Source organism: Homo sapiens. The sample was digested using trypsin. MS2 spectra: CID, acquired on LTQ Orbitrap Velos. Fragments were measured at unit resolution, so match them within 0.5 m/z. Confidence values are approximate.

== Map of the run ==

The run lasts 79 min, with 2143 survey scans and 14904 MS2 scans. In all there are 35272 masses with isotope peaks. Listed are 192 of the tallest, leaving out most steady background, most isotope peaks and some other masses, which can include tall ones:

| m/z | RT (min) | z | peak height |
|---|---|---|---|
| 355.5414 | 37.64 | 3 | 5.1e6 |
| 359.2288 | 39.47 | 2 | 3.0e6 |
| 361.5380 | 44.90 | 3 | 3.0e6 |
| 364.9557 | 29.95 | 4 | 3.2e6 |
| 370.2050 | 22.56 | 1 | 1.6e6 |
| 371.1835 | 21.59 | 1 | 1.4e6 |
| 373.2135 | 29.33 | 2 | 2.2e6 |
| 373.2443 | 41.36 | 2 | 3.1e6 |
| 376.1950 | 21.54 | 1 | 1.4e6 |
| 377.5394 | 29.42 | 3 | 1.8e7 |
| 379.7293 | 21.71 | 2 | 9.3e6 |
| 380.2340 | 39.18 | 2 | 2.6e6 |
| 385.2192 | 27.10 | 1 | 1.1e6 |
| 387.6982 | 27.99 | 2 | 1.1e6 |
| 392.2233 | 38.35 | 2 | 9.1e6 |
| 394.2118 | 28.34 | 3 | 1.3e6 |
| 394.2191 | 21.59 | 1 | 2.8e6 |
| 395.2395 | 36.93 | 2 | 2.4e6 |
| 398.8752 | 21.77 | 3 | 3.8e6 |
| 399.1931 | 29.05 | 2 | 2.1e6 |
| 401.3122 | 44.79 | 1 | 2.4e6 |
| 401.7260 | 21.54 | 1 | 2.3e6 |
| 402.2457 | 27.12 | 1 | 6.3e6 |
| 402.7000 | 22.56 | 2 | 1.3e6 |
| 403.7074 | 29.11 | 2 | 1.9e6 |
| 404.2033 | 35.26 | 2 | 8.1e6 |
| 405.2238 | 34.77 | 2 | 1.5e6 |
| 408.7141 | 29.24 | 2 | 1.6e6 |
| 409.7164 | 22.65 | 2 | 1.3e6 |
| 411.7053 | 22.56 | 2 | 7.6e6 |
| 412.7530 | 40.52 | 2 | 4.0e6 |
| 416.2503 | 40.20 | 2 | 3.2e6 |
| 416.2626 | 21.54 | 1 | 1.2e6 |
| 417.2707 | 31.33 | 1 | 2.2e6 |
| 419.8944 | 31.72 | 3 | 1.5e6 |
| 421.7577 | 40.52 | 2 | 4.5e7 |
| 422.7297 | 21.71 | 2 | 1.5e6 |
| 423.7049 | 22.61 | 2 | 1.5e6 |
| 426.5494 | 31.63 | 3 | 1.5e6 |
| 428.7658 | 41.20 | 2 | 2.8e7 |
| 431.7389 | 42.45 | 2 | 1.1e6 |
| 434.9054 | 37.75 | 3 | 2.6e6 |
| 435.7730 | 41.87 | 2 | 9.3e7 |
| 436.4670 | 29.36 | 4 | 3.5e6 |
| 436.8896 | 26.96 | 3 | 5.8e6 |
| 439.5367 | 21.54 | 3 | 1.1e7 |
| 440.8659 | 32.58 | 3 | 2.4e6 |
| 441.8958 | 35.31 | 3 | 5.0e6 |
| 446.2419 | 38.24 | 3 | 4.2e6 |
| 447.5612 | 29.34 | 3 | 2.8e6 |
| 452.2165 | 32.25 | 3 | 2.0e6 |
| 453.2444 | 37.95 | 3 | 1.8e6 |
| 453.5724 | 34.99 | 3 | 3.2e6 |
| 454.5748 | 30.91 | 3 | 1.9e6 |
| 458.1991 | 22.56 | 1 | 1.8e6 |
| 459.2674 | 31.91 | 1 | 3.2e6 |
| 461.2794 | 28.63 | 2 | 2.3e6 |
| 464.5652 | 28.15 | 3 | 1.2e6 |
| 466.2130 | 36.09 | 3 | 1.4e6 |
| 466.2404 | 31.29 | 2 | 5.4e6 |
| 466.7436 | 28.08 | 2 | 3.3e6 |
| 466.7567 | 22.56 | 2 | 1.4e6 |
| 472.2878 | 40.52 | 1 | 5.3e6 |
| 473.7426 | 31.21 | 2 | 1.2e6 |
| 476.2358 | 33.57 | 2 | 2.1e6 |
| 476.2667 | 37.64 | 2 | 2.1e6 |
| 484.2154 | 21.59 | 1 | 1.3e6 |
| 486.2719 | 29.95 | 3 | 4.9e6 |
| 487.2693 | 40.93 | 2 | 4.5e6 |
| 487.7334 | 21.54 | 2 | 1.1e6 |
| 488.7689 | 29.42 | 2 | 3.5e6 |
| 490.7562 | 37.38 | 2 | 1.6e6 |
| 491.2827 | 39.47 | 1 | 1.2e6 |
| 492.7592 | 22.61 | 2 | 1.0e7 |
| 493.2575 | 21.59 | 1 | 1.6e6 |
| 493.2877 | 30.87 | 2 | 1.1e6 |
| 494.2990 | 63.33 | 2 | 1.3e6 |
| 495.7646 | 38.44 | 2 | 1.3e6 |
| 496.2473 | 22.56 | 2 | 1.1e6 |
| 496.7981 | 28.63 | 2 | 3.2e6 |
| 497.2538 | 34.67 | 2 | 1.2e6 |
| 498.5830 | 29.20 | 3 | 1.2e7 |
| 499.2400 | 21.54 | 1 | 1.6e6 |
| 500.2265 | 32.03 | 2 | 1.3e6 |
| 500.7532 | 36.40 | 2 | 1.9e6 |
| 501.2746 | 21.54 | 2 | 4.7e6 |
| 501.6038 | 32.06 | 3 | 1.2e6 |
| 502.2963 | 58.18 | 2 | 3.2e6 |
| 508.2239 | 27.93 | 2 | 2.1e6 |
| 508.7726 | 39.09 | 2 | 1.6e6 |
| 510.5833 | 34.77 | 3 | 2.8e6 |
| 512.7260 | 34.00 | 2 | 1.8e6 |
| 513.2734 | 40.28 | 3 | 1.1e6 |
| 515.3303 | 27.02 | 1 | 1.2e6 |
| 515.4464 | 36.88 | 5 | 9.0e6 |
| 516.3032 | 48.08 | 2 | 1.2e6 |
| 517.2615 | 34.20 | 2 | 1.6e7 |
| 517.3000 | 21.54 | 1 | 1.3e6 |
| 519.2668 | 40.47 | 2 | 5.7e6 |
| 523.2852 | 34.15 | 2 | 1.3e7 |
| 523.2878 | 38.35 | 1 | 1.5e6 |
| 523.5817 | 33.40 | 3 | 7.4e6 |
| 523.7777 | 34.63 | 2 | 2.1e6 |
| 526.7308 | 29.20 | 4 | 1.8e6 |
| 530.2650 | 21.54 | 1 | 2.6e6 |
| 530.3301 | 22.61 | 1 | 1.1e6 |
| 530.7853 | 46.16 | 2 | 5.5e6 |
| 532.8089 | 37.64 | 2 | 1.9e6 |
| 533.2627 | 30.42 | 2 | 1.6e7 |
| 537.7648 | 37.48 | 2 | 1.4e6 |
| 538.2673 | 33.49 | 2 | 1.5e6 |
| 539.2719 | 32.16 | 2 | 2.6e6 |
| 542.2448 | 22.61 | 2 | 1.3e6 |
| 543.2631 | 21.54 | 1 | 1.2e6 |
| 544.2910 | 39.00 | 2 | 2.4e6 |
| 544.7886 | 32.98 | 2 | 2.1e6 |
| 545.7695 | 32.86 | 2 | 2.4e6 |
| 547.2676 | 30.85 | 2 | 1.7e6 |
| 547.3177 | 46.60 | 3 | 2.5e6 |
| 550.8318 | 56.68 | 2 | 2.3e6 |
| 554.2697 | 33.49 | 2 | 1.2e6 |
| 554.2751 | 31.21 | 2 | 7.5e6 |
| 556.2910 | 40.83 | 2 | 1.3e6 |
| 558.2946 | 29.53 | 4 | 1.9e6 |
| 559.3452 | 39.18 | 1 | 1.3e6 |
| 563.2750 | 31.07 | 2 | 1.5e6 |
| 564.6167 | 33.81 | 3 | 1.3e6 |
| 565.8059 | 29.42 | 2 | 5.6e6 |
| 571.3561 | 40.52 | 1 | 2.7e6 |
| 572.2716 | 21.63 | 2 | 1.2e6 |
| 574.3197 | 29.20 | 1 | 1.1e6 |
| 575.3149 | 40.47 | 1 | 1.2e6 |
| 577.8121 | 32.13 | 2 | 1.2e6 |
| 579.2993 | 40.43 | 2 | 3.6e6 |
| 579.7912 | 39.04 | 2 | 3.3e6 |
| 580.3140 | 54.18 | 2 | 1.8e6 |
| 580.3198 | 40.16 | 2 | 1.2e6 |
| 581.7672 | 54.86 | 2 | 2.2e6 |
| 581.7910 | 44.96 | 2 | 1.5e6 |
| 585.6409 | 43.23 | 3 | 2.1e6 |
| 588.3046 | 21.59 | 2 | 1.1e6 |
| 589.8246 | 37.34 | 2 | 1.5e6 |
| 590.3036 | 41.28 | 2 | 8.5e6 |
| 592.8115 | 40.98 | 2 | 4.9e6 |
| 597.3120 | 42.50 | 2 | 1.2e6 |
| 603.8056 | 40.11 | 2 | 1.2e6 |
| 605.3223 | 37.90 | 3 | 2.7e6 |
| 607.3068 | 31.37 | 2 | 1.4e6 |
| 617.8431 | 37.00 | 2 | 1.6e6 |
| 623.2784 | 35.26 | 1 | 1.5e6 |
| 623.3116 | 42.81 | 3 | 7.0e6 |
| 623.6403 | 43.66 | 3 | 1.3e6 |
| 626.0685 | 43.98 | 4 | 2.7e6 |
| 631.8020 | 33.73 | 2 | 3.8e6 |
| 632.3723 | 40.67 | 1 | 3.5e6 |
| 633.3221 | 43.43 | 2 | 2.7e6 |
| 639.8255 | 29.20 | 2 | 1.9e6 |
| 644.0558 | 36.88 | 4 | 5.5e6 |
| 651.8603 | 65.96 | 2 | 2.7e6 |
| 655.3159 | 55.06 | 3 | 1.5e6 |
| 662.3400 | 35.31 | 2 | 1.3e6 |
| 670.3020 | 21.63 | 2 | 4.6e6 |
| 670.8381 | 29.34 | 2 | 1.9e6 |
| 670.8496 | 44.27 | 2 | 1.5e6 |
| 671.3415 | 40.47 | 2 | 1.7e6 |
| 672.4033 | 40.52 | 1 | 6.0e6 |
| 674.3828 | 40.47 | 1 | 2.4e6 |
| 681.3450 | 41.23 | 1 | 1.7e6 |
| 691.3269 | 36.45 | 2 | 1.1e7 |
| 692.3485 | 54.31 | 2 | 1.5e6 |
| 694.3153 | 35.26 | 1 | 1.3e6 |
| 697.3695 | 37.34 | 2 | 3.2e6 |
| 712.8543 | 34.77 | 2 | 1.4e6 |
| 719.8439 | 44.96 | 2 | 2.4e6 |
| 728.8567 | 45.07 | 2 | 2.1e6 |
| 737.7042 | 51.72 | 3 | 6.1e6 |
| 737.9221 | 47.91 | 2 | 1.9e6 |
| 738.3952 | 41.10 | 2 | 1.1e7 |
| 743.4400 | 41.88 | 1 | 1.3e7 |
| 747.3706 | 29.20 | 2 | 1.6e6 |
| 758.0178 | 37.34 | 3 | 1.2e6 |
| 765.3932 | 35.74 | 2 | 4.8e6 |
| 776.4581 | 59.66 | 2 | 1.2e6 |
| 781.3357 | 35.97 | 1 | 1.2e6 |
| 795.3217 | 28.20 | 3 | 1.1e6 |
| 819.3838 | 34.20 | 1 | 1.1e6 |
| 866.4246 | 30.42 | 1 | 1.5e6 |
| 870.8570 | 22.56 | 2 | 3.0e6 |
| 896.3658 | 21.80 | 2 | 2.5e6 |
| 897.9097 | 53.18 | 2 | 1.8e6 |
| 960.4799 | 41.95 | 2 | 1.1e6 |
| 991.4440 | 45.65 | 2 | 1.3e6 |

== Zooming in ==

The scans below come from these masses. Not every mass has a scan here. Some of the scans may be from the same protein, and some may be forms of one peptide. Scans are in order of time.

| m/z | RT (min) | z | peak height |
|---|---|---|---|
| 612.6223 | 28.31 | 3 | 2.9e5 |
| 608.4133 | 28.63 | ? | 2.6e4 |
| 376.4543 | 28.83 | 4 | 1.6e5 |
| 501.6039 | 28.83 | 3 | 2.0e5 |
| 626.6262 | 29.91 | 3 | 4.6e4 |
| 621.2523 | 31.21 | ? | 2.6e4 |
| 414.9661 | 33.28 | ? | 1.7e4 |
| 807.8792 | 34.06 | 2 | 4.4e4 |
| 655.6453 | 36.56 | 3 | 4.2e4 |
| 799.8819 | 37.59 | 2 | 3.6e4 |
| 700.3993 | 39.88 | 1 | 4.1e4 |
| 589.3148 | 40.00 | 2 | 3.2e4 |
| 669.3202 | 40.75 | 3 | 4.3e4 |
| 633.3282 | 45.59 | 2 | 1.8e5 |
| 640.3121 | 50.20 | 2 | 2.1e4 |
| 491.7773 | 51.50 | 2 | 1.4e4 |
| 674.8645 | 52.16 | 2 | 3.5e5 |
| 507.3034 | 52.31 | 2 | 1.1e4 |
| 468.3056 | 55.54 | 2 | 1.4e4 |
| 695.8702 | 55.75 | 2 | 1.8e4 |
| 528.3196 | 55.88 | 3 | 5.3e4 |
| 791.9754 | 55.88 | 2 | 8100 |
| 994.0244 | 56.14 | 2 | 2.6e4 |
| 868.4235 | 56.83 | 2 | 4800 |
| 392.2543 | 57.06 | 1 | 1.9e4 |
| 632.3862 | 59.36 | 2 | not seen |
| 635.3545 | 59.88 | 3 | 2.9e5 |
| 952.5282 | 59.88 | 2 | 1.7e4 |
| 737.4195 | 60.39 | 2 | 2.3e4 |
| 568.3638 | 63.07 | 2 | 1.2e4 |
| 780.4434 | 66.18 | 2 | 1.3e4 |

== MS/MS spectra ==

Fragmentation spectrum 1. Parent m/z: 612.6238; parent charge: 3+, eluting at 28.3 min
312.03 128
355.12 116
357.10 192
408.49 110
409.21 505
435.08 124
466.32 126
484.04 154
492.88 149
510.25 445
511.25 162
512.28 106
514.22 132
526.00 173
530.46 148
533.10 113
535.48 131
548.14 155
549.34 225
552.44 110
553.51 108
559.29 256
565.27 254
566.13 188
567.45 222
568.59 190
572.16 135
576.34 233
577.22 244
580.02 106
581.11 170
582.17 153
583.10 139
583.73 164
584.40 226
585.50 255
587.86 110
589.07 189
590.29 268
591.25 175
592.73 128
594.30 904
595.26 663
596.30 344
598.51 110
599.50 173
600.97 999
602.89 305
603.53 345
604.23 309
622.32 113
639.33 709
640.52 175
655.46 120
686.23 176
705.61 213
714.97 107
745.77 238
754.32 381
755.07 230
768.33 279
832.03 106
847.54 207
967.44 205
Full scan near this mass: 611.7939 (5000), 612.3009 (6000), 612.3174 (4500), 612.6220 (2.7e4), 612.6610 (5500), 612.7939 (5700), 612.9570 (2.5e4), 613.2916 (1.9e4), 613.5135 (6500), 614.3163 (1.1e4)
Candidate peptides: {"AASVHTVGEDTEETPHR": 0.99}
Protein: Ribonucleases P/MRP protein subunit POP1 (POP1, Q99575)
Fragment annotation: 409.21 (y3), 510.25 (y4), 639.33 (y5), 768.33 (y6), 492.88 (y8++), 754.32 (y13++), 847.54 (y15++), 466.32 (b5), 967.44 (b10), 599.50 (b12++), 622.32 (y5-NH3), 511.25 (y4 iso1), 640.52 (y5 iso1)

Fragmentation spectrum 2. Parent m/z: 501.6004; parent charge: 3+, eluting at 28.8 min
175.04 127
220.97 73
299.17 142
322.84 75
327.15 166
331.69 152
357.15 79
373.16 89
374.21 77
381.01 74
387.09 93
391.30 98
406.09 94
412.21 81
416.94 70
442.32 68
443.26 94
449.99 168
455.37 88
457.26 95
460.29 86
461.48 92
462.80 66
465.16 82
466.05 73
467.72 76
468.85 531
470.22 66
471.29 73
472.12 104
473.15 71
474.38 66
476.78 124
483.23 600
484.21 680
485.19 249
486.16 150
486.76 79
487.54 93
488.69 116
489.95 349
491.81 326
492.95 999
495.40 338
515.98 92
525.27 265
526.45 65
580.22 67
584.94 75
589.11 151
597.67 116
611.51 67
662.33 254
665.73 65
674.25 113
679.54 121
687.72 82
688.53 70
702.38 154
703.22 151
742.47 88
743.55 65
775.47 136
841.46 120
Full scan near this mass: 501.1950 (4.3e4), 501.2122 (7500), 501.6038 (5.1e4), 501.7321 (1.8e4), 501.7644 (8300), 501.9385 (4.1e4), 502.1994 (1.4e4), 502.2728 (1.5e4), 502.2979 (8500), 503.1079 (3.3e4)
Candidate peptides: {"VGGLKESAVHSQYK": 0.99}
Protein: Ribonucleases P/MRP protein subunit POP1 (POP1, Q99575)
Fragment annotation: 525.27 (y4), 662.33 (y5), 331.69 (y5++), 416.94 (y7++), 460.29 (y8++), 674.25 (y12++), 702.38 (y13++), 468.85 (y13+++), 455.37 (b5), 742.47 (b8), 841.46 (b9), 489.95 (b10++), 597.67 (b12++), 526.45 (y4 iso1)

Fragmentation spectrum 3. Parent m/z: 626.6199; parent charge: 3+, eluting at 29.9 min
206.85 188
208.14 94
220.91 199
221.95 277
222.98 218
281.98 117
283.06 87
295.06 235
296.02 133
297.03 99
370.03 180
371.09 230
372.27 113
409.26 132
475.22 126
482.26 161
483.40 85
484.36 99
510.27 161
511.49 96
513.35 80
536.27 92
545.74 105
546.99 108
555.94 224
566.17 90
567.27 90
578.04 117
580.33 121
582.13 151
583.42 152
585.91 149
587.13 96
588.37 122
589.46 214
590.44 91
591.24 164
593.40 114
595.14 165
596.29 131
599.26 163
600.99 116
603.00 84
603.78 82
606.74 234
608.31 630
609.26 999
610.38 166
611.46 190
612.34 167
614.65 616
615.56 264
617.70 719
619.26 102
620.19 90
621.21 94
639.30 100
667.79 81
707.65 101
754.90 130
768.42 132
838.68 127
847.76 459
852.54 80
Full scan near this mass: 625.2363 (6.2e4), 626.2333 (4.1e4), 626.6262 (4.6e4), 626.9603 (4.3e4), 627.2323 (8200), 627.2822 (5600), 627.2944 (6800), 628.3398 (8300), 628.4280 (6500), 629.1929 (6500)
Compared with scan 1, the neutral mass is about 41.99 Da heavier. The peaks in common include scan 1's y3, y4, y5, y6 and y15++.
Candidate peptides: {"(+42.01)-AASVHTVGEDTEETPHR": 0.80}
Protein: Ribonucleases P/MRP protein subunit POP1 (POP1, Q99575), if the peptide is right
Fragment annotation: 409.26 (y3), 510.27 (y4), 639.30 (y5), 768.42 (y6), 585.91 (y10++), 847.76 (y15++), 371.09 (b4), 609.26 (b6), 555.94 (b11++), 852.54 (b16++), 591.24 (b6-H2O), 610.38 (b6 iso1)

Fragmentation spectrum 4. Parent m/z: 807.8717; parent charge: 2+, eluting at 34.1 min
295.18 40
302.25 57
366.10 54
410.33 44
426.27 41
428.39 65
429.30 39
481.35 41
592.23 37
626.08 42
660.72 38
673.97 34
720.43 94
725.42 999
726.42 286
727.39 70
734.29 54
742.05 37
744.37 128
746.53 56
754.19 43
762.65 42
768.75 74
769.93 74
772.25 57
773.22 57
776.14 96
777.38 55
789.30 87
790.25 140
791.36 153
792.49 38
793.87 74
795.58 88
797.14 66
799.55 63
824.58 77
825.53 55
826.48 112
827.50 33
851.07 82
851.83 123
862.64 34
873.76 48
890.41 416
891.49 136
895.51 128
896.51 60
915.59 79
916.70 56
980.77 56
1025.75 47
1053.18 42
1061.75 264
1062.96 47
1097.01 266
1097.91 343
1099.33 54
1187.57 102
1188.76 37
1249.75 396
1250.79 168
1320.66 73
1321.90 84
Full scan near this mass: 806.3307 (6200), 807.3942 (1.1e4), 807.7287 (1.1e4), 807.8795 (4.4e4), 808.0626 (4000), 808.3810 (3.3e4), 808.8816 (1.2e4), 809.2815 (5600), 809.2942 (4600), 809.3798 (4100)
Candidate peptides: {"M(+15.99)M(+15.99)APQEAVPAEPSPK": 0.99}
Protein: Zinc finger protein 574 (ZNF574, Q6ZN55)
Fragment annotation: 428.39 (y4), 725.42 (y7), 824.58 (y8), 895.51 (y9), 1249.75 (y12), 1320.66 (y13), 295.18 (b2), 366.10 (b3), 720.43 (b6), 791.36 (b7), 890.41 (b8), 1187.57 (b11), 410.33 (y4-H2O), 726.42 (y7 iso1), 792.49 (b7 iso1), 891.49 (b8 iso1), 896.51 (y9 iso1), 1188.76 (b11 iso1), 1250.79 (y12 iso1)

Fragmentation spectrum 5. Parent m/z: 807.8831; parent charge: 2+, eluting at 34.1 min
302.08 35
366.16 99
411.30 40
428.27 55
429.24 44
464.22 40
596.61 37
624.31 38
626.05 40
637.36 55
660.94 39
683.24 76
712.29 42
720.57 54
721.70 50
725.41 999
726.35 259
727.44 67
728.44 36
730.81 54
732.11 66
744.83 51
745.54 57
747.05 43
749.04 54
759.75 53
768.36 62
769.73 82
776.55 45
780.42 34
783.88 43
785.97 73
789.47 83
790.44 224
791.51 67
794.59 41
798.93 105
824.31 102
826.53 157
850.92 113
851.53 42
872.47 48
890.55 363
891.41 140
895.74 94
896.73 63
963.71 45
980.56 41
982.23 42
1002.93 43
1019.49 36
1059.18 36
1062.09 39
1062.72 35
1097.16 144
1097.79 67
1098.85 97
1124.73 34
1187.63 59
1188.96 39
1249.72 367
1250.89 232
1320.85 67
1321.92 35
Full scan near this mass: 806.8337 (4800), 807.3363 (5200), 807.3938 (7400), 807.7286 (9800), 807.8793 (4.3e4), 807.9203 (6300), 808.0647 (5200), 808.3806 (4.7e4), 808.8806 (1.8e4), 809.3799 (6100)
The same precursor as scan 4 and at about the same time. The peaks in common include that scan's b8, b11, y4, y7, y8, y9, y12 and y13.
Candidate peptides: {"M(+15.99)M(+15.99)APQEAVPAEPSPK": 0.90}
Protein: Zinc finger protein 574 (ZNF574, Q6ZN55)
Fragment annotation: 428.27 (y4), 725.41 (y7), 824.31 (y8), 895.74 (y9), 1249.72 (y12), 1320.85 (y13), 366.16 (b3), 720.57 (b6), 890.55 (b8), 1187.63 (b11), 411.30 (y4-NH3), 872.47 (b8-H2O), 798.93 (precursor-H2O++), 726.35 (y7 iso1), 891.41 (b8 iso1), 896.73 (y9 iso1), 1250.89 (y12 iso1), 1321.92 (y13 iso1)

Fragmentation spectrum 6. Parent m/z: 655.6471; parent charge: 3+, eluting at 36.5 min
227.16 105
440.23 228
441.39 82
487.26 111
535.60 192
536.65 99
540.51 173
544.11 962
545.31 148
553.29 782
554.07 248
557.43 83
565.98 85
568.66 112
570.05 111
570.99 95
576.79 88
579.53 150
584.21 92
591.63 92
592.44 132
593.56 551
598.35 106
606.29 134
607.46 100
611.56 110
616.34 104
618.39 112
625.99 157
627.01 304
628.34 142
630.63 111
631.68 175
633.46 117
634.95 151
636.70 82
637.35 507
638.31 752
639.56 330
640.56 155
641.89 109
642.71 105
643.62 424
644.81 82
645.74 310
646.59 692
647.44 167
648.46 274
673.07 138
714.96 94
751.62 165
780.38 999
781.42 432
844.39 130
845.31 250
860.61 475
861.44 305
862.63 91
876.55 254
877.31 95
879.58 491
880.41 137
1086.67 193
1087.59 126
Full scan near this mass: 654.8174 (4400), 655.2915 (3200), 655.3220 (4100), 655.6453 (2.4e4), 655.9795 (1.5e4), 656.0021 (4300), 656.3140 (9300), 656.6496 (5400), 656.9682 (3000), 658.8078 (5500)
Candidate peptides: {"VNPHSLPDPEVN(+0.98)EQSSSK": 0.50, "VNPHSLPDPEVNEQ(+0.98)SSSK": 0.30}
These differ only in where the modification sits.
Protein: Ribonucleases P/MRP protein subunit POP1 (POP1, Q99575), if the peptide is right
Fragment annotation (top candidate): 780.38 (y7), 879.58 (y8), 553.29 (y10++), 876.55 (y16++), 648.46 (b6), 860.61 (b8), 1086.67 (b10), 544.11 (b10++), 593.56 (b11++), 781.42 (y7 iso1), 861.44 (b8 iso1), 880.41 (y8 iso1), 1087.59 (b10 iso1)

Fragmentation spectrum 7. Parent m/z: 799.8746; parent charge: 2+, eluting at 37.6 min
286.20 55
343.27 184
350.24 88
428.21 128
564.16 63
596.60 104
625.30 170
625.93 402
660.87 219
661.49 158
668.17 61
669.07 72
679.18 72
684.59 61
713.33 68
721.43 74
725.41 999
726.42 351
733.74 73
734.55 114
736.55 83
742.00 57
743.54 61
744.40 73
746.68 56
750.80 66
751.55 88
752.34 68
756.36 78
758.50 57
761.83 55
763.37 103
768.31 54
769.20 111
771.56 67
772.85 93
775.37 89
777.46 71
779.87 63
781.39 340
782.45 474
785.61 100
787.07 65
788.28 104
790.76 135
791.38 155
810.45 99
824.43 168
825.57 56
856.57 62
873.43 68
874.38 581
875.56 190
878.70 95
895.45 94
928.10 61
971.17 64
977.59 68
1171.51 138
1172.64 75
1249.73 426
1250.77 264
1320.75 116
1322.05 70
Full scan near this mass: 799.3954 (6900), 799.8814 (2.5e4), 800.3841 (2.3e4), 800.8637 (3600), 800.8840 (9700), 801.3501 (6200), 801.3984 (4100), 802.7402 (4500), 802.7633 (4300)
Relative to scan 4, this peptide measures about 15.99 Da lighter. Recurring here: scan 4's y4, y7, y8, y9, y12 and y13. Moved by the same mass: that scan's b3 to 350.24, b7 to 775.37, b8 to 874.38, b11 to 1171.51.
Candidate peptides: {"M(+15.99)MAPQEAVPAEPSPK": 0.60, "MM(+15.99)APQEAVPAEPSPK": 0.40}
These differ only in where the modification sits.
Protein: Zinc finger protein 574 (ZNF574, Q6ZN55)
Fragment annotation (top candidate): 428.21 (y4), 725.41 (y7), 824.43 (y8), 895.45 (y9), 1249.73 (y12), 625.30 (y12++), 1320.75 (y13), 660.87 (y13++), 350.24 (b3), 775.37 (b7), 874.38 (b8), 1171.51 (b11), 790.76 (precursor-H2O++), 726.42 (y7 iso1), 825.57 (y8 iso1), 875.56 (b8 iso1), 1172.64 (b11 iso1), 1250.77 (y12 iso1)

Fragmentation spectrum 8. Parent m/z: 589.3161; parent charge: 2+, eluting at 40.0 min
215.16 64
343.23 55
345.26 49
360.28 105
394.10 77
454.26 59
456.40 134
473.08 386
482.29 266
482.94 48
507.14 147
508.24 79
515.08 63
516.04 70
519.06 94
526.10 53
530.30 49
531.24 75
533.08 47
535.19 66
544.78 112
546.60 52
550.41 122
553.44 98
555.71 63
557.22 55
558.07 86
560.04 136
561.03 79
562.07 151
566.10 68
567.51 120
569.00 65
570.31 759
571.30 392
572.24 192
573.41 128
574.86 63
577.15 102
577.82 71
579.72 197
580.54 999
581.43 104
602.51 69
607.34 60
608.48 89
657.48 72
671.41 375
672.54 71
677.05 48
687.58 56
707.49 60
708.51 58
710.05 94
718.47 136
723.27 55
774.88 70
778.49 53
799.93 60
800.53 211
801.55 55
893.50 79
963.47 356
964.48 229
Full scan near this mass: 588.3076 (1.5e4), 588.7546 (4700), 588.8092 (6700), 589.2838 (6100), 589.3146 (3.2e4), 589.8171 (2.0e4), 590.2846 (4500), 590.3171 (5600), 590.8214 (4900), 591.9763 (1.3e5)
Candidate peptides: {"LTYETPQGLR": 0.99}
Protein: Holliday junction recognition protein (HJURP, Q8NCD3)
Fragment annotation: 345.26 (y3), 473.08 (y4), 570.31 (y5), 671.41 (y6), 800.53 (y7), 963.47 (y8), 482.29 (y8++), 215.16 (b2), 507.14 (b4), 608.48 (b5), 360.28 (b3-H2O), 580.54 (precursor-H2O++), 672.54 (y6 iso1), 801.55 (y7 iso1), 964.48 (y8 iso1)

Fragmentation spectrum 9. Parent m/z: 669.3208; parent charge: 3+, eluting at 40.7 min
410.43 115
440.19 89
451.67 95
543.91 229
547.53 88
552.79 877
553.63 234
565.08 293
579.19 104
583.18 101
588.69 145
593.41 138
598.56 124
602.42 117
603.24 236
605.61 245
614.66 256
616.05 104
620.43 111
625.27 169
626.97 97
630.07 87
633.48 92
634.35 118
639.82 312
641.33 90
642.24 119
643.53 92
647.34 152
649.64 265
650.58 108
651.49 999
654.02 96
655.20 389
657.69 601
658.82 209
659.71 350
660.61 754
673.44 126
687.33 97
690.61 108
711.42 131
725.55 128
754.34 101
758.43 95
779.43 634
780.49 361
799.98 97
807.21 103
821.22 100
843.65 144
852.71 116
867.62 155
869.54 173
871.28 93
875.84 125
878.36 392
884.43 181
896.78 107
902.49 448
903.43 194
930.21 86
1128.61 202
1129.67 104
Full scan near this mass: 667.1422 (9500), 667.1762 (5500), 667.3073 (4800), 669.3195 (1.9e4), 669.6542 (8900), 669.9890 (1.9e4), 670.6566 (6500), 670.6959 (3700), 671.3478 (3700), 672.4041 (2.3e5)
Candidate peptides: {"(+42.01)-VNPHSLPDPEVNEQSSSK": 0.75}
Protein: Ribonucleases P/MRP protein subunit POP1 (POP1, Q99575), if the peptide is right
Fragment annotation: 779.43 (y7), 878.36 (y8), 552.79 (y10++), 902.49 (b8), 1128.61 (b10), 565.08 (b10++), 614.66 (b11++), 799.98 (b14++), 843.65 (b15++), 647.34 (y6-H2O), 884.43 (b8-H2O), 780.49 (y7 iso1), 903.43 (b8 iso1), 1129.67 (b10 iso1)

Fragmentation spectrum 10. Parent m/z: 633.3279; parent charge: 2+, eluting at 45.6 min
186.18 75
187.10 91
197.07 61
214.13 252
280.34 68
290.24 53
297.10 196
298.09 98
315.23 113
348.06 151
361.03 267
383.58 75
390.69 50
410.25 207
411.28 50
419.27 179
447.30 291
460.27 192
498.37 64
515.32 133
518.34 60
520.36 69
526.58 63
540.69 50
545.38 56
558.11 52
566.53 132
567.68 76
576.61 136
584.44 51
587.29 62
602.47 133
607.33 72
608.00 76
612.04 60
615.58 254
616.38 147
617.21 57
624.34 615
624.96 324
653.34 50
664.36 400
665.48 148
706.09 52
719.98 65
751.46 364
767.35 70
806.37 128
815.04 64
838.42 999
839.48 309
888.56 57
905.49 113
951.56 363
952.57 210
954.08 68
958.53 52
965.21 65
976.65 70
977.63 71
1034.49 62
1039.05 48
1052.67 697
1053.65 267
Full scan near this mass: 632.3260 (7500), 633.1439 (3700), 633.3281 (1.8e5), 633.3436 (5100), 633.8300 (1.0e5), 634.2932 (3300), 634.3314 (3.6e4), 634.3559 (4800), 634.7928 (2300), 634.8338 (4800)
Candidate peptides: {"NVTLSSGFVADR": 0.99}
Protein: Ribonucleases P/MRP protein subunit POP1 (POP1, Q99575)
Fragment annotation: 290.24 (y2), 460.27 (y4), 607.33 (y5), 664.36 (y6), 751.46 (y7), 838.42 (y8), 951.56 (y9), 1052.67 (y10), 576.61 (y11++), 214.13 (b2), 315.23 (b3), 515.32 (b5), 602.47 (b6), 806.37 (b8), 905.49 (b9), 976.65 (b10), 1034.49 (y10-H2O), 197.07 (b2-NH3), 297.10 (b3-H2O), 410.25 (b4-H2O), 498.37 (b5-NH3), 584.44 (b6-H2O), 888.56 (b9-NH3), 958.53 (b10-H2O), 186.18 (a2), 624.34 (precursor-H2O++), 665.48 (y6 iso1), 839.48 (y8 iso1), 952.57 (y9 iso1), 1053.65 (y10 iso1)

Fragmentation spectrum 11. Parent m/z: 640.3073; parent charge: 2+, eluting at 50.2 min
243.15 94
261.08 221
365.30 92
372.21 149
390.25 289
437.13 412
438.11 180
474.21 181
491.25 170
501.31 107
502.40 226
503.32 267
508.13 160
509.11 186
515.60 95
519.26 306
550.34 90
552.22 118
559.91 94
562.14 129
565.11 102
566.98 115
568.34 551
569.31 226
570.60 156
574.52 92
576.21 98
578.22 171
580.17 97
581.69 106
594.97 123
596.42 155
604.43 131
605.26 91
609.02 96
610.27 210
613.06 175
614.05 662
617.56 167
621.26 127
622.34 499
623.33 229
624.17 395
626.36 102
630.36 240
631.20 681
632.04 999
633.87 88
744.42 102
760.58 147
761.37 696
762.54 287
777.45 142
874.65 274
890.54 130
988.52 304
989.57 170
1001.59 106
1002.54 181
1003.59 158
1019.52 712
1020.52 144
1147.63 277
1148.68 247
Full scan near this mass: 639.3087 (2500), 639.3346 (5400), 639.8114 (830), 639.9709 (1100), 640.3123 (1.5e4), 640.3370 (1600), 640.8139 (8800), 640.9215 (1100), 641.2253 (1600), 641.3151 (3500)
Candidate peptides: {"MEEEFRSPVR": 0.98}
Protein: E3 ubiquitin-protein ligase MYCBP2 (MYCBP2, O75592)
Fragment annotation: 614.05 (y5), 761.37 (y6), 890.54 (y7), 1019.52 (y8), 261.08 (b2), 390.25 (b3), 519.26 (b4), 744.42 (y6-NH3), 1002.54 (y8-NH3), 243.15 (b2-H2O), 372.21 (b3-H2O), 988.52 (b8-H2O), 491.25 (a4), 501.31 (b4-H2O or y8-H2O++), 631.20 (precursor-H2O++), 762.54 (y6 iso1), 989.57 (b8-H2O iso1), 1020.52 (y8 iso1)

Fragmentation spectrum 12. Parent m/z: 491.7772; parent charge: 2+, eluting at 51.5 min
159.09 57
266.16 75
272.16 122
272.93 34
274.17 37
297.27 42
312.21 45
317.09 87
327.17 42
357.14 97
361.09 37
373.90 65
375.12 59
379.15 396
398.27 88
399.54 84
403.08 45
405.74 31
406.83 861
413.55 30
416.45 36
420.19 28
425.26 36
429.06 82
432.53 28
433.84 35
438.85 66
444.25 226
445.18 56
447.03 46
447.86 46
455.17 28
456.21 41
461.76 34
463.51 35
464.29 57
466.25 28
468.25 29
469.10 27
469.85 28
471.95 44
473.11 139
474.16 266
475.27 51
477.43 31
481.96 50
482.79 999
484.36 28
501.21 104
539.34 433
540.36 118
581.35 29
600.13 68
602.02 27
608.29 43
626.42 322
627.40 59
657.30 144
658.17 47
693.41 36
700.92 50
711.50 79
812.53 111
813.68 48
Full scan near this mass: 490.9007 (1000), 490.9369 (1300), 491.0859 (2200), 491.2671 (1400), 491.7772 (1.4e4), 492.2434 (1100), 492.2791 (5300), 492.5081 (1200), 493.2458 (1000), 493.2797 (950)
Candidate peptides: {"GLWSGPLPR": 0.99}
Protein: Ribonucleases P/MRP protein subunit POP1 (POP1, Q99575)
Fragment annotation: 272.16 (y2), 539.34 (y5), 626.42 (y6), 812.53 (y7), 406.83 (y7++), 357.14 (b3), 444.25 (b4), 501.21 (b5), 711.50 (b7), 608.29 (y6-H2O), 693.41 (b7-H2O), 482.79 (precursor-H2O++), 159.09 (immonium W), 445.18 (b4 iso1), 540.36 (y5 iso1), 627.40 (y6 iso1), 813.68 (y7 iso1)

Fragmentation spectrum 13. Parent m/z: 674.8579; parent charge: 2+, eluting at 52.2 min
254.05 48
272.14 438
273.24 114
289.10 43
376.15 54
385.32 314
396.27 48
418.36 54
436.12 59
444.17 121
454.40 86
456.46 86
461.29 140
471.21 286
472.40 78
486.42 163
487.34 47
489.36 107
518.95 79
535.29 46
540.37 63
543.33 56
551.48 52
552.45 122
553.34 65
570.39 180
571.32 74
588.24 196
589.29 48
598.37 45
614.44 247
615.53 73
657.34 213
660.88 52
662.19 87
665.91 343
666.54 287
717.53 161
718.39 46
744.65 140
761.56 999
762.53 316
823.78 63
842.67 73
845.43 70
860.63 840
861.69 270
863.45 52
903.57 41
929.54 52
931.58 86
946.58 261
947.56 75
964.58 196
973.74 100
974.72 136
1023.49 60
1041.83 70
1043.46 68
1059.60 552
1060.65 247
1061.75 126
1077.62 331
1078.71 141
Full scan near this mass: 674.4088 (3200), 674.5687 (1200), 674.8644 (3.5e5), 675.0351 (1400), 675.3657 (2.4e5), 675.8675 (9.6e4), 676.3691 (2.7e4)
Candidate peptides: {"SSNSLVFQTLPR": 0.99}
Protein: Ribonucleases P/MRP protein subunit POP1 (POP1, Q99575)
Fragment annotation: 385.32 (y3), 486.42 (y4), 614.44 (y5), 761.56 (y6), 860.63 (y7), 973.74 (y8), 1060.65 (y9), 289.10 (b3), 376.15 (b4), 489.36 (b5), 863.45 (b8), 964.58 (b9), 1077.62 (b10), 842.67 (y7-H2O), 471.21 (b5-H2O), 570.39 (b6-H2O), 845.43 (b8-H2O), 946.58 (b9-H2O), 1059.60 (b10-H2O), 461.29 (a5), 272.14 (y2 or b3-NH3), 588.24 (b6 or y10++), 665.91 (precursor-H2O++), 615.53 (y5 iso1), 762.53 (y6 iso1), 861.69 (y7 iso1), 1061.75 (y9 iso1), 1078.71 (b10 iso1)

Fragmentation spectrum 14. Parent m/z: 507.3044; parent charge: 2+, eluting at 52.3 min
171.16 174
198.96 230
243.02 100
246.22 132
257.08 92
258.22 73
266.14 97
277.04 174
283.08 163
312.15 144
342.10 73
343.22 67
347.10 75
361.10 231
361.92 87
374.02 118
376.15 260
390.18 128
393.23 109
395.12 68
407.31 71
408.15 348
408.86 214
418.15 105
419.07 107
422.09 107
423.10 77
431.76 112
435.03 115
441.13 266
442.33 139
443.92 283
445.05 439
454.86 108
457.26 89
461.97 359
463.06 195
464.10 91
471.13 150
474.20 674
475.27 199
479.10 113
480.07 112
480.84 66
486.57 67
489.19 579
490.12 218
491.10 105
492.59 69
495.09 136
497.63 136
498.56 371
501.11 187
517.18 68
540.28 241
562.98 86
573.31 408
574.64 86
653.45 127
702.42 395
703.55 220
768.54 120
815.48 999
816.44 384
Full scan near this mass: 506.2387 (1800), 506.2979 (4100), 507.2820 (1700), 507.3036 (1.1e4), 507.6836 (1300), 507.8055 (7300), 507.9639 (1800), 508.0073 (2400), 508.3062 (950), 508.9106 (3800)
Candidate peptides: {"VVLEVLDAR": 0.99}
Protein: Guanine nucleotide-binding protein-like 3 (GNL3, Q9BVP2)
Fragment annotation: 246.22 (y2), 361.10 (y3), 474.20 (y4), 573.31 (y5), 702.42 (y6), 815.48 (y7), 408.15 (y7++), 198.96 (b2), 312.15 (b3), 441.13 (b4), 540.28 (b5), 653.45 (b6), 768.54 (b7), 171.16 (a2), 498.56 (precursor-H2O++), 475.27 (y4 iso1), 703.55 (y6 iso1), 816.44 (y7 iso1)

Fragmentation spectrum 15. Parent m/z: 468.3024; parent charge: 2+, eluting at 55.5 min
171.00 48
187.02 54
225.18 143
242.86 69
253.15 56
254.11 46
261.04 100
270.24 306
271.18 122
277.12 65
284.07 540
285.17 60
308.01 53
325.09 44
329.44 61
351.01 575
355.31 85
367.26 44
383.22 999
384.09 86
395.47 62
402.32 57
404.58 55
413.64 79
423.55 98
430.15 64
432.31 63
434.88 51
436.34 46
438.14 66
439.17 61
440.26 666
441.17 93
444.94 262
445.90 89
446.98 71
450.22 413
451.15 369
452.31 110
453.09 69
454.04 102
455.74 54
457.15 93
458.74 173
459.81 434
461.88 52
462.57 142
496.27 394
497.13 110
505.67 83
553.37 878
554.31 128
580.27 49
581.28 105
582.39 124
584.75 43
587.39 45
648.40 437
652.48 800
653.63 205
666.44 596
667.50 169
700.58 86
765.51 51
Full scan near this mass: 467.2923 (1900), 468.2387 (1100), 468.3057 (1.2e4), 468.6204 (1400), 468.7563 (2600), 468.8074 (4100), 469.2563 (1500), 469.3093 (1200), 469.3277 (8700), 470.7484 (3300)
Candidate peptides: {"GLVLLRPPA": 0.99}
Protein: Ribonucleases P/MRP protein subunit POP1 (POP1, Q99575)
Fragment annotation: 187.02 (y2), 284.07 (y3), 440.26 (y4), 553.37 (y5), 666.44 (y6), 765.51 (y7), 270.24 (b3), 496.27 (b5), 652.48 (b6), 355.31 (a4), 383.22 (b4 or y7++), 441.17 (y4 iso1), 497.13 (b5 iso1), 554.31 (y5 iso1), 653.63 (b6 iso1), 667.50 (y6 iso1)

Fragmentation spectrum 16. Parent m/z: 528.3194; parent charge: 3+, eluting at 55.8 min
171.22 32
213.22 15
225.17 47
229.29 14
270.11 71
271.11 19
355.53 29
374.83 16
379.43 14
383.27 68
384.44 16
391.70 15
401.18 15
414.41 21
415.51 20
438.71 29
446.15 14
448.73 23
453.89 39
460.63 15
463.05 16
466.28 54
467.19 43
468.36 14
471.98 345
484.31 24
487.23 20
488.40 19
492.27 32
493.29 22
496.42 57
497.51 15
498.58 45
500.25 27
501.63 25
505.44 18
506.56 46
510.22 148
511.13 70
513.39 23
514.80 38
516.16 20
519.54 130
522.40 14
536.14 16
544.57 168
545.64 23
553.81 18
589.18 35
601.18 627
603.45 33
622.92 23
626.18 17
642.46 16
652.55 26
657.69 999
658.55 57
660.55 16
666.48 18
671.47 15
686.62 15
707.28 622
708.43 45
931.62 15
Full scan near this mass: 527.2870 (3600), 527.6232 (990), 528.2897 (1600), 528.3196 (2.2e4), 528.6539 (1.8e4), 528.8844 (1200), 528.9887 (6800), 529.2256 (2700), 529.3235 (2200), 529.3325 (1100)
Relative to scan 15, the neutral mass is about 647.35 Da heavier. Shared peaks include that scan's b3, b5 and b6.
Candidate peptides: {"GLVLLRPPASLQYR": 0.99}
Protein: Ribonucleases P/MRP protein subunit POP1 (POP1, Q99575)
Fragment annotation: 544.57 (y9++), 601.18 (y10++), 657.69 (y11++), 707.28 (y12++), 471.98 (y12+++), 171.22 (b2), 270.11 (b3), 383.27 (b4), 496.42 (b5), 652.55 (b6), 384.44 (b4 iso1), 497.51 (b5 iso1)

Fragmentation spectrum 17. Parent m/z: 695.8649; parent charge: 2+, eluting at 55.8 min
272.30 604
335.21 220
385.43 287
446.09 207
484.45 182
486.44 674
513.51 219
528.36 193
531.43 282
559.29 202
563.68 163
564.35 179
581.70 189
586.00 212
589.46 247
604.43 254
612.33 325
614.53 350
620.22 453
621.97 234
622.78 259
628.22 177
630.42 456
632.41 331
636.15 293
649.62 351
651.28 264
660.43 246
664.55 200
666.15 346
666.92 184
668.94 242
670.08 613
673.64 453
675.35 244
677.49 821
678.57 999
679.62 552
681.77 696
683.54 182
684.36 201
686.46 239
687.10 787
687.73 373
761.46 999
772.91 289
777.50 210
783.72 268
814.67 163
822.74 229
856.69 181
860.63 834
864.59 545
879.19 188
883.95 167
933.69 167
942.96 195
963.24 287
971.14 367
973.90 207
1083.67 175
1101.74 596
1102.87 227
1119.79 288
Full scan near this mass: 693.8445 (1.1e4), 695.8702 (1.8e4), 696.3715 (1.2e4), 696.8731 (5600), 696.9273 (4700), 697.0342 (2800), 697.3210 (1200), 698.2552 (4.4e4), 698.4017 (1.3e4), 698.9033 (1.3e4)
Compared with scan 13, this peptide measures about 42.01 Da heavier. Shared peaks include that scan's y3, y4, y5, y6 and y7. Shifted by that mass: that scan's b5 to 531.43, b10 to 1119.79.
Candidate peptides: {"(+42.01)-SSNSLVFQTLPR": 0.65}
Protein: Ribonucleases P/MRP protein subunit POP1 (POP1, Q99575), if the peptide is right
Fragment annotation: 272.30 (y2), 385.43 (y3), 486.44 (y4), 614.53 (y5), 761.46 (y6), 860.63 (y7), 531.43 (b5), 630.42 (b6), 777.50 (b7), 1119.79 (b10), 687.10 (precursor-H2O++)

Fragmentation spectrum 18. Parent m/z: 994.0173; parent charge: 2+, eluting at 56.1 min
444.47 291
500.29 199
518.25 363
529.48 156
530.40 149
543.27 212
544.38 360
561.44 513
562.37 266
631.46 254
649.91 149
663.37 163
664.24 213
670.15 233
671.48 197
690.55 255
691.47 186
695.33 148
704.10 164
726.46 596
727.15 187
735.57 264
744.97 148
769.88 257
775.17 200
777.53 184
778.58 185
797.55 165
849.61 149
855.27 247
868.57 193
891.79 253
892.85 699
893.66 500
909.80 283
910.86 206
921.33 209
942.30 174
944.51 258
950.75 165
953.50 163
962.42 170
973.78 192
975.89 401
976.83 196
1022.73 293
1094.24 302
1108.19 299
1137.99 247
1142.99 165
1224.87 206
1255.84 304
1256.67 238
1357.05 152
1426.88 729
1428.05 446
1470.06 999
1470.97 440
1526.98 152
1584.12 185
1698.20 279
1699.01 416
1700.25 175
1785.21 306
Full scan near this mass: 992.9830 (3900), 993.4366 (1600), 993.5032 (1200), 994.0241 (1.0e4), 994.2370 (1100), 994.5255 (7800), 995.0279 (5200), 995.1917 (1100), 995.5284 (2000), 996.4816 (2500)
Candidate peptides: {"SM(+15.99)QVVPLDKQITIIDSPS": 0.99}
Protein: Guanine nucleotide-binding protein-like 3 (GNL3, Q9BVP2)
Fragment annotation: 518.25 (y5), 631.46 (y6), 973.78 (y9), 1426.88 (y13), 950.75 (y17++), 561.44 (b5), 1255.84 (b11), 1357.05 (b12), 1470.06 (b13), 735.57 (b13++), 1698.20 (b15), 1785.21 (b16), 500.29 (y5-H2O), 444.47 (b4-H2O), 543.27 (b5-H2O), 544.38 (b5-NH3), 868.57 (b8-H2O), 1256.67 (b11 iso1), 1428.05 (y13 iso1), 1470.97 (b13 iso1)

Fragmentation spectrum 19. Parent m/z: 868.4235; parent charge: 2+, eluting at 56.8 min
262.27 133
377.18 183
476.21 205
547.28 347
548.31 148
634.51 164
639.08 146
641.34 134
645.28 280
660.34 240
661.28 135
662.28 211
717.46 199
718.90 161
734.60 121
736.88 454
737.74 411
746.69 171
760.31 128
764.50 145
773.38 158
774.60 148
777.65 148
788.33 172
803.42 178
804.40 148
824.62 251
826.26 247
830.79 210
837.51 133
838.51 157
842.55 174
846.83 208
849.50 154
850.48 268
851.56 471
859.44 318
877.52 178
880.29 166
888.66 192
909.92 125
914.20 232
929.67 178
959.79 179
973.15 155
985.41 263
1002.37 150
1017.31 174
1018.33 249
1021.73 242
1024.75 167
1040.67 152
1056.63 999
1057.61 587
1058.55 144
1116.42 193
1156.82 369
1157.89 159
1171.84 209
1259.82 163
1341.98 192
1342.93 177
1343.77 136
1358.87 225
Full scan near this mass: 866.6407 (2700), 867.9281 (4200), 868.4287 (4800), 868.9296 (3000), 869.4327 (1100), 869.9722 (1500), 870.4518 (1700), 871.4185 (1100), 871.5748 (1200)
Candidate peptides: {"YVMGNNPADLLAVDSR via the M+1 peak": 0.90}
Protein: Desmoglein-1 (DSG1, Q02413), a common contaminant
Fragment annotation: 262.27 (y2), 377.18 (y3), 476.21 (y4), 547.28 (y5), 660.34 (y6), 773.38 (y7), 1056.63 (y10), 736.88 (y14++), 662.28 (b6-NH3), 1057.61 (y10 iso1)

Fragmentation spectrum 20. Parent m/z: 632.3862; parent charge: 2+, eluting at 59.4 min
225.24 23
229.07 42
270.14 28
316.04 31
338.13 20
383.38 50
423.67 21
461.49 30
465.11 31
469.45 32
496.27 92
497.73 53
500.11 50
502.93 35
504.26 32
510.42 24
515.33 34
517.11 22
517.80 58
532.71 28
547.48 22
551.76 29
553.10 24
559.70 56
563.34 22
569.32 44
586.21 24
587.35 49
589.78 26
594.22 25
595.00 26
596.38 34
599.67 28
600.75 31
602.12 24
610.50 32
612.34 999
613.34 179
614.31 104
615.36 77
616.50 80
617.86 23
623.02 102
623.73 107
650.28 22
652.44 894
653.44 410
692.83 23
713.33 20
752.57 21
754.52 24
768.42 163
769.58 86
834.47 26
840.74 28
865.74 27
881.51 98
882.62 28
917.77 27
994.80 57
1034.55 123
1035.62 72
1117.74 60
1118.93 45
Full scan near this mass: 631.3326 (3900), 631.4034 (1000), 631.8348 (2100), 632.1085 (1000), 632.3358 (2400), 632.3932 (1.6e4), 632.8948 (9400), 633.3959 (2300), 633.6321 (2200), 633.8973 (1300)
Compared with scan 16, the neutral mass is about 319.18 Da lighter. Recurring here: scan 16's b3, b4, b5 and b6.
Candidate peptides: {"GLVLLRPPASLQ": 0.99}
Protein: Ribonucleases P/MRP protein subunit POP1 (POP1, Q99575)
Fragment annotation: 515.33 (y5), 612.34 (y6), 768.42 (y7), 881.51 (y8), 270.14 (b3), 383.38 (b4), 496.27 (b5), 652.44 (b6), 1117.74 (b11), 594.22 (y6-H2O), 613.34 (y6 iso1), 653.44 (b6 iso1), 769.58 (y7 iso1), 882.62 (y8 iso1), 1118.93 (b11 iso1)

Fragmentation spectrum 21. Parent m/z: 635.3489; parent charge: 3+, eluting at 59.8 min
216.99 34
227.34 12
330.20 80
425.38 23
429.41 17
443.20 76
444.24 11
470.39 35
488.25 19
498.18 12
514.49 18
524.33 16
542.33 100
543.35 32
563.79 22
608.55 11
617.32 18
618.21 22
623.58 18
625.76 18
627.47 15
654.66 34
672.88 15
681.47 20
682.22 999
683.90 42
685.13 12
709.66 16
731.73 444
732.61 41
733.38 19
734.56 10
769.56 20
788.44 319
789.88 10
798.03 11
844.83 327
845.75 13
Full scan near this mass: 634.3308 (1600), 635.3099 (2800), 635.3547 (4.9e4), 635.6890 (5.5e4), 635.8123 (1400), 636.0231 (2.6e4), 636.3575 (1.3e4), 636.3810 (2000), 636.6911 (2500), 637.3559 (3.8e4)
Candidate peptides: {"SELLVPGSQLILGPHESK": 0.90}
Protein: Ribonucleases P/MRP protein subunit POP1 (POP1, Q99575)
Fragment annotation: 682.22 (y13++), 731.73 (y14++), 788.44 (y15++), 844.83 (y16++), 330.20 (b3), 443.20 (b4), 542.33 (b5), 654.66 (b13++), 425.38 (b4-H2O), 444.24 (b4 iso1), 543.35 (b5 iso1)

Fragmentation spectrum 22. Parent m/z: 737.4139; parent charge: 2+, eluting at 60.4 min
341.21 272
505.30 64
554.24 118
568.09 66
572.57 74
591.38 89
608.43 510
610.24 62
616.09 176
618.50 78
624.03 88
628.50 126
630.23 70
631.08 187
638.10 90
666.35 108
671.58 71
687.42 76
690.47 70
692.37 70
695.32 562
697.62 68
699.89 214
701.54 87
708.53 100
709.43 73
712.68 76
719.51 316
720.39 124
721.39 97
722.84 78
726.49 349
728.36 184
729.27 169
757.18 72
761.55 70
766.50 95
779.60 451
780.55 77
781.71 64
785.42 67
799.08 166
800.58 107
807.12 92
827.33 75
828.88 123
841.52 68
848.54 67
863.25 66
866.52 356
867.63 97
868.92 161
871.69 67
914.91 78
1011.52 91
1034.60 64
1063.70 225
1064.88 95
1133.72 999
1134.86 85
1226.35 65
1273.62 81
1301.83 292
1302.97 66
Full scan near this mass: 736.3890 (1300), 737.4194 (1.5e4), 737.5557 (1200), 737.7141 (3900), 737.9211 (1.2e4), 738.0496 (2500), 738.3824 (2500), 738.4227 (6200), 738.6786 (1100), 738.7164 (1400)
Candidate peptides: {"VTPLPSLASPAVPAPG": 0.99}
Protein: Holliday junction recognition protein (HJURP, Q8NCD3)
Fragment annotation: 341.21 (y4), 608.43 (y7), 695.32 (y8), 766.50 (y9), 1063.70 (y12), 708.53 (b7), 779.60 (b8), 866.52 (b9), 1034.60 (b11), 1133.72 (b12), 1301.83 (b14), 591.38 (y7-NH3), 690.47 (b7-H2O), 761.55 (b8-H2O), 848.54 (b9-H2O), 728.36 (precursor-H2O++), 780.55 (b8 iso1), 867.63 (b9 iso1), 1064.88 (y12 iso1), 1134.86 (b12 iso1), 1302.97 (b14 iso1)

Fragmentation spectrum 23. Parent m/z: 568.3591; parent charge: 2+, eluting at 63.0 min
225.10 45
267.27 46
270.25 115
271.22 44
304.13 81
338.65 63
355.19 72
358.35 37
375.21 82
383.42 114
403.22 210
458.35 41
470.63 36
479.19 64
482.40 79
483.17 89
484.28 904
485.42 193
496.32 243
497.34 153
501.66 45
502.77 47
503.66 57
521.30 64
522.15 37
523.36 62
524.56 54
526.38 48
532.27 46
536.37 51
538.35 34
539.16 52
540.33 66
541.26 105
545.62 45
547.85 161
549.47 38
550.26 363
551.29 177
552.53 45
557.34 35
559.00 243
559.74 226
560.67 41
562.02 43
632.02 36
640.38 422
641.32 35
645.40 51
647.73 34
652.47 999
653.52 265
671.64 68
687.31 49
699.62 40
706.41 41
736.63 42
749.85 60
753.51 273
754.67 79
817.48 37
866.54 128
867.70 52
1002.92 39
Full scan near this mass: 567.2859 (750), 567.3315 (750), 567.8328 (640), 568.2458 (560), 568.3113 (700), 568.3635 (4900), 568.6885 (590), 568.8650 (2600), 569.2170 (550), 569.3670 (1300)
Relative to scan 20, the neutral mass is about 128.05 Da lighter. Shared peaks include scan 20's b3, b4, b5 and b6. Shifted by that mass: that scan's y6 to 484.28 (y5 here), y7 to 640.38 (y6 here), y8 to 753.51 (y7 here).
Candidate peptides: {"GLVLLRPPASL": 0.99}
Protein: Ribonucleases P/MRP protein subunit POP1 (POP1, Q99575)
Fragment annotation: 484.28 (y5), 640.38 (y6), 753.51 (y7), 866.54 (y8), 483.17 (y9++), 270.25 (b3), 383.42 (b4), 496.32 (b5), 652.47 (b6), 375.21 (b7++), 355.19 (a4), 485.42 (y5 iso1), 641.32 (y6 iso1), 653.52 (b6 iso1), 754.67 (y7 iso1), 867.70 (y8 iso1)

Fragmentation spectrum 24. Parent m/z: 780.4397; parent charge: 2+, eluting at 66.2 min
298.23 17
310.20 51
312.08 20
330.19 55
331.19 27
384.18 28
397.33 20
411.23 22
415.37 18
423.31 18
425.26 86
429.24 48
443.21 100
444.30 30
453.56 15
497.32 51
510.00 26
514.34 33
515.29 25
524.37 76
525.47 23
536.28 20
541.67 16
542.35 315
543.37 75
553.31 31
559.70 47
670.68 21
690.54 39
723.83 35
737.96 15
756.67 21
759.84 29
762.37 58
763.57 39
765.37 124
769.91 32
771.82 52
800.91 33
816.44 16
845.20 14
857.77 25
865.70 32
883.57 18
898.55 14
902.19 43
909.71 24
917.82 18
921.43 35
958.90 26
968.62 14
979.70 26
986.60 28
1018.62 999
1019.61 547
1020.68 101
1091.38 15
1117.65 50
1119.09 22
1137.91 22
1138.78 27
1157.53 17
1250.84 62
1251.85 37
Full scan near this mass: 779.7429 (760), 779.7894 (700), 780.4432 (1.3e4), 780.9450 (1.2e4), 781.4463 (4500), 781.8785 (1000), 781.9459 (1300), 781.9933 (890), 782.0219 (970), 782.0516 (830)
Compared with scan 21, the neutral mass is about 344.16 Da lighter. Shared peaks include scan 21's b3, b4 and b5. Shifted by that mass, divided by the ion's charge: that scan's y13++ to 510.00 (y10++ here).
Candidate peptides: {"SELLVPGSQLILGPH": 0.99}
Protein: Ribonucleases P/MRP protein subunit POP1 (POP1, Q99575)
Fragment annotation: 310.20 (y3), 423.31 (y4), 1018.62 (y10), 510.00 (y10++), 1117.65 (y11), 330.19 (b3), 443.21 (b4), 542.35 (b5), 1250.84 (b12), 425.26 (b4-H2O), 524.37 (b5-H2O), 765.37 (b8-H2O), 514.34 (a5), 444.30 (b4 iso1), 525.47 (b5-H2O iso1), 543.37 (b5 iso1), 1019.61 (y10 iso1), 1251.85 (b12 iso1)

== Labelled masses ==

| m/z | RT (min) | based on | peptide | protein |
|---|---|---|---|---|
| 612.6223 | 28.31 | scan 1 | AASVHTVGEDTEETPHR | POP1 |
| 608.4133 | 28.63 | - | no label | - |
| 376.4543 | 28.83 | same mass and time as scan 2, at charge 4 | VGGLKESAVHSQYK | POP1 |
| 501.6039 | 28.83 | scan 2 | VGGLKESAVHSQYK | POP1 |
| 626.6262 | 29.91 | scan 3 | (+42.01)-AASVHTVGEDTEETPHR (uncertain) | POP1, if the peptide is right |
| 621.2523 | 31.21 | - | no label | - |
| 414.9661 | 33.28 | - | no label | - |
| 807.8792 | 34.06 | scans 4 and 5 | M(+15.99)M(+15.99)APQEAVPAEPSPK | ZNF574 |
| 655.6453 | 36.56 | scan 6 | VNPHSLPDPEVN(+0.98)EQSSSK (uncertain) | POP1, if the peptide is right |
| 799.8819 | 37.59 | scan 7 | M(+15.99)MAPQEAVPAEPSPK (site uncertain) | ZNF574 |
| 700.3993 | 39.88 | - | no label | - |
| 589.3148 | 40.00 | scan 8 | LTYETPQGLR | HJURP |
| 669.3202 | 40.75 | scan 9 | (+42.01)-VNPHSLPDPEVNEQSSSK (uncertain) | POP1, if the peptide is right |
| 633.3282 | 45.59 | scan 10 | NVTLSSGFVADR | POP1 |
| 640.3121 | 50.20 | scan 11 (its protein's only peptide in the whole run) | MEEEFRSPVR | MYCBP2 (rests on one peptide) |
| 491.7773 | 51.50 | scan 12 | GLWSGPLPR | POP1 |
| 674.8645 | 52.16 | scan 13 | SSNSLVFQTLPR | POP1 |
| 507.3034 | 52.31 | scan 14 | VVLEVLDAR | GNL3 |
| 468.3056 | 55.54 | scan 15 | GLVLLRPPA | POP1 |
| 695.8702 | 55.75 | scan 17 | (+42.01)-SSNSLVFQTLPR (uncertain) | POP1, if the peptide is right |
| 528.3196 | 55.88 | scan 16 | GLVLLRPPASLQYR | POP1 |
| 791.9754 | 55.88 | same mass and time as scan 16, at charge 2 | GLVLLRPPASLQYR | POP1 |
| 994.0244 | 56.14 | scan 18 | SM(+15.99)QVVPLDKQITIIDSPS | GNL3 |
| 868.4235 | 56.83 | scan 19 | YVMGNNPADLLAVDSR via the M+1 peak | DSG1, a contaminant |
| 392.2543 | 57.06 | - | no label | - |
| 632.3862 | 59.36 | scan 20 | GLVLLRPPASLQ | POP1 |
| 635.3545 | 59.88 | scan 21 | SELLVPGSQLILGPHESK | POP1 |
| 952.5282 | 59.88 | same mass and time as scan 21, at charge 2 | SELLVPGSQLILGPHESK | POP1 |
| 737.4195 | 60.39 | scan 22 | VTPLPSLASPAVPAPG | HJURP |
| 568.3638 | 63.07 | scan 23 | GLVLLRPPASL | POP1 |
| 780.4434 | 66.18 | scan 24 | SELLVPGSQLILGPH | POP1 |

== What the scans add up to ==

- Scans 1, 2, 10, 12, 13, 15, 16, 20, 21, 23 and 24: 11 peptides of Ribonucleases P/MRP protein subunit POP1 (POP1, Q99575). These scans cover residues 19-30, 126-137, 449-465, 577-594, 641-654, 946-954 and 1003-1016 of its 1024 residues. Scans 3, 6, 9 and 17 may belong here too.
- Scans 8 and 22: 2 peptides of Holliday junction recognition protein (HJURP, Q8NCD3). These scans cover residues 55-64 and 177-192 of its 748 residues.
- Scans 14 and 18: 2 peptides of Guanine nucleotide-binding protein-like 3 (GNL3, Q9BVP2). These scans cover residues 143-151 and 291-308 of its 549 residues.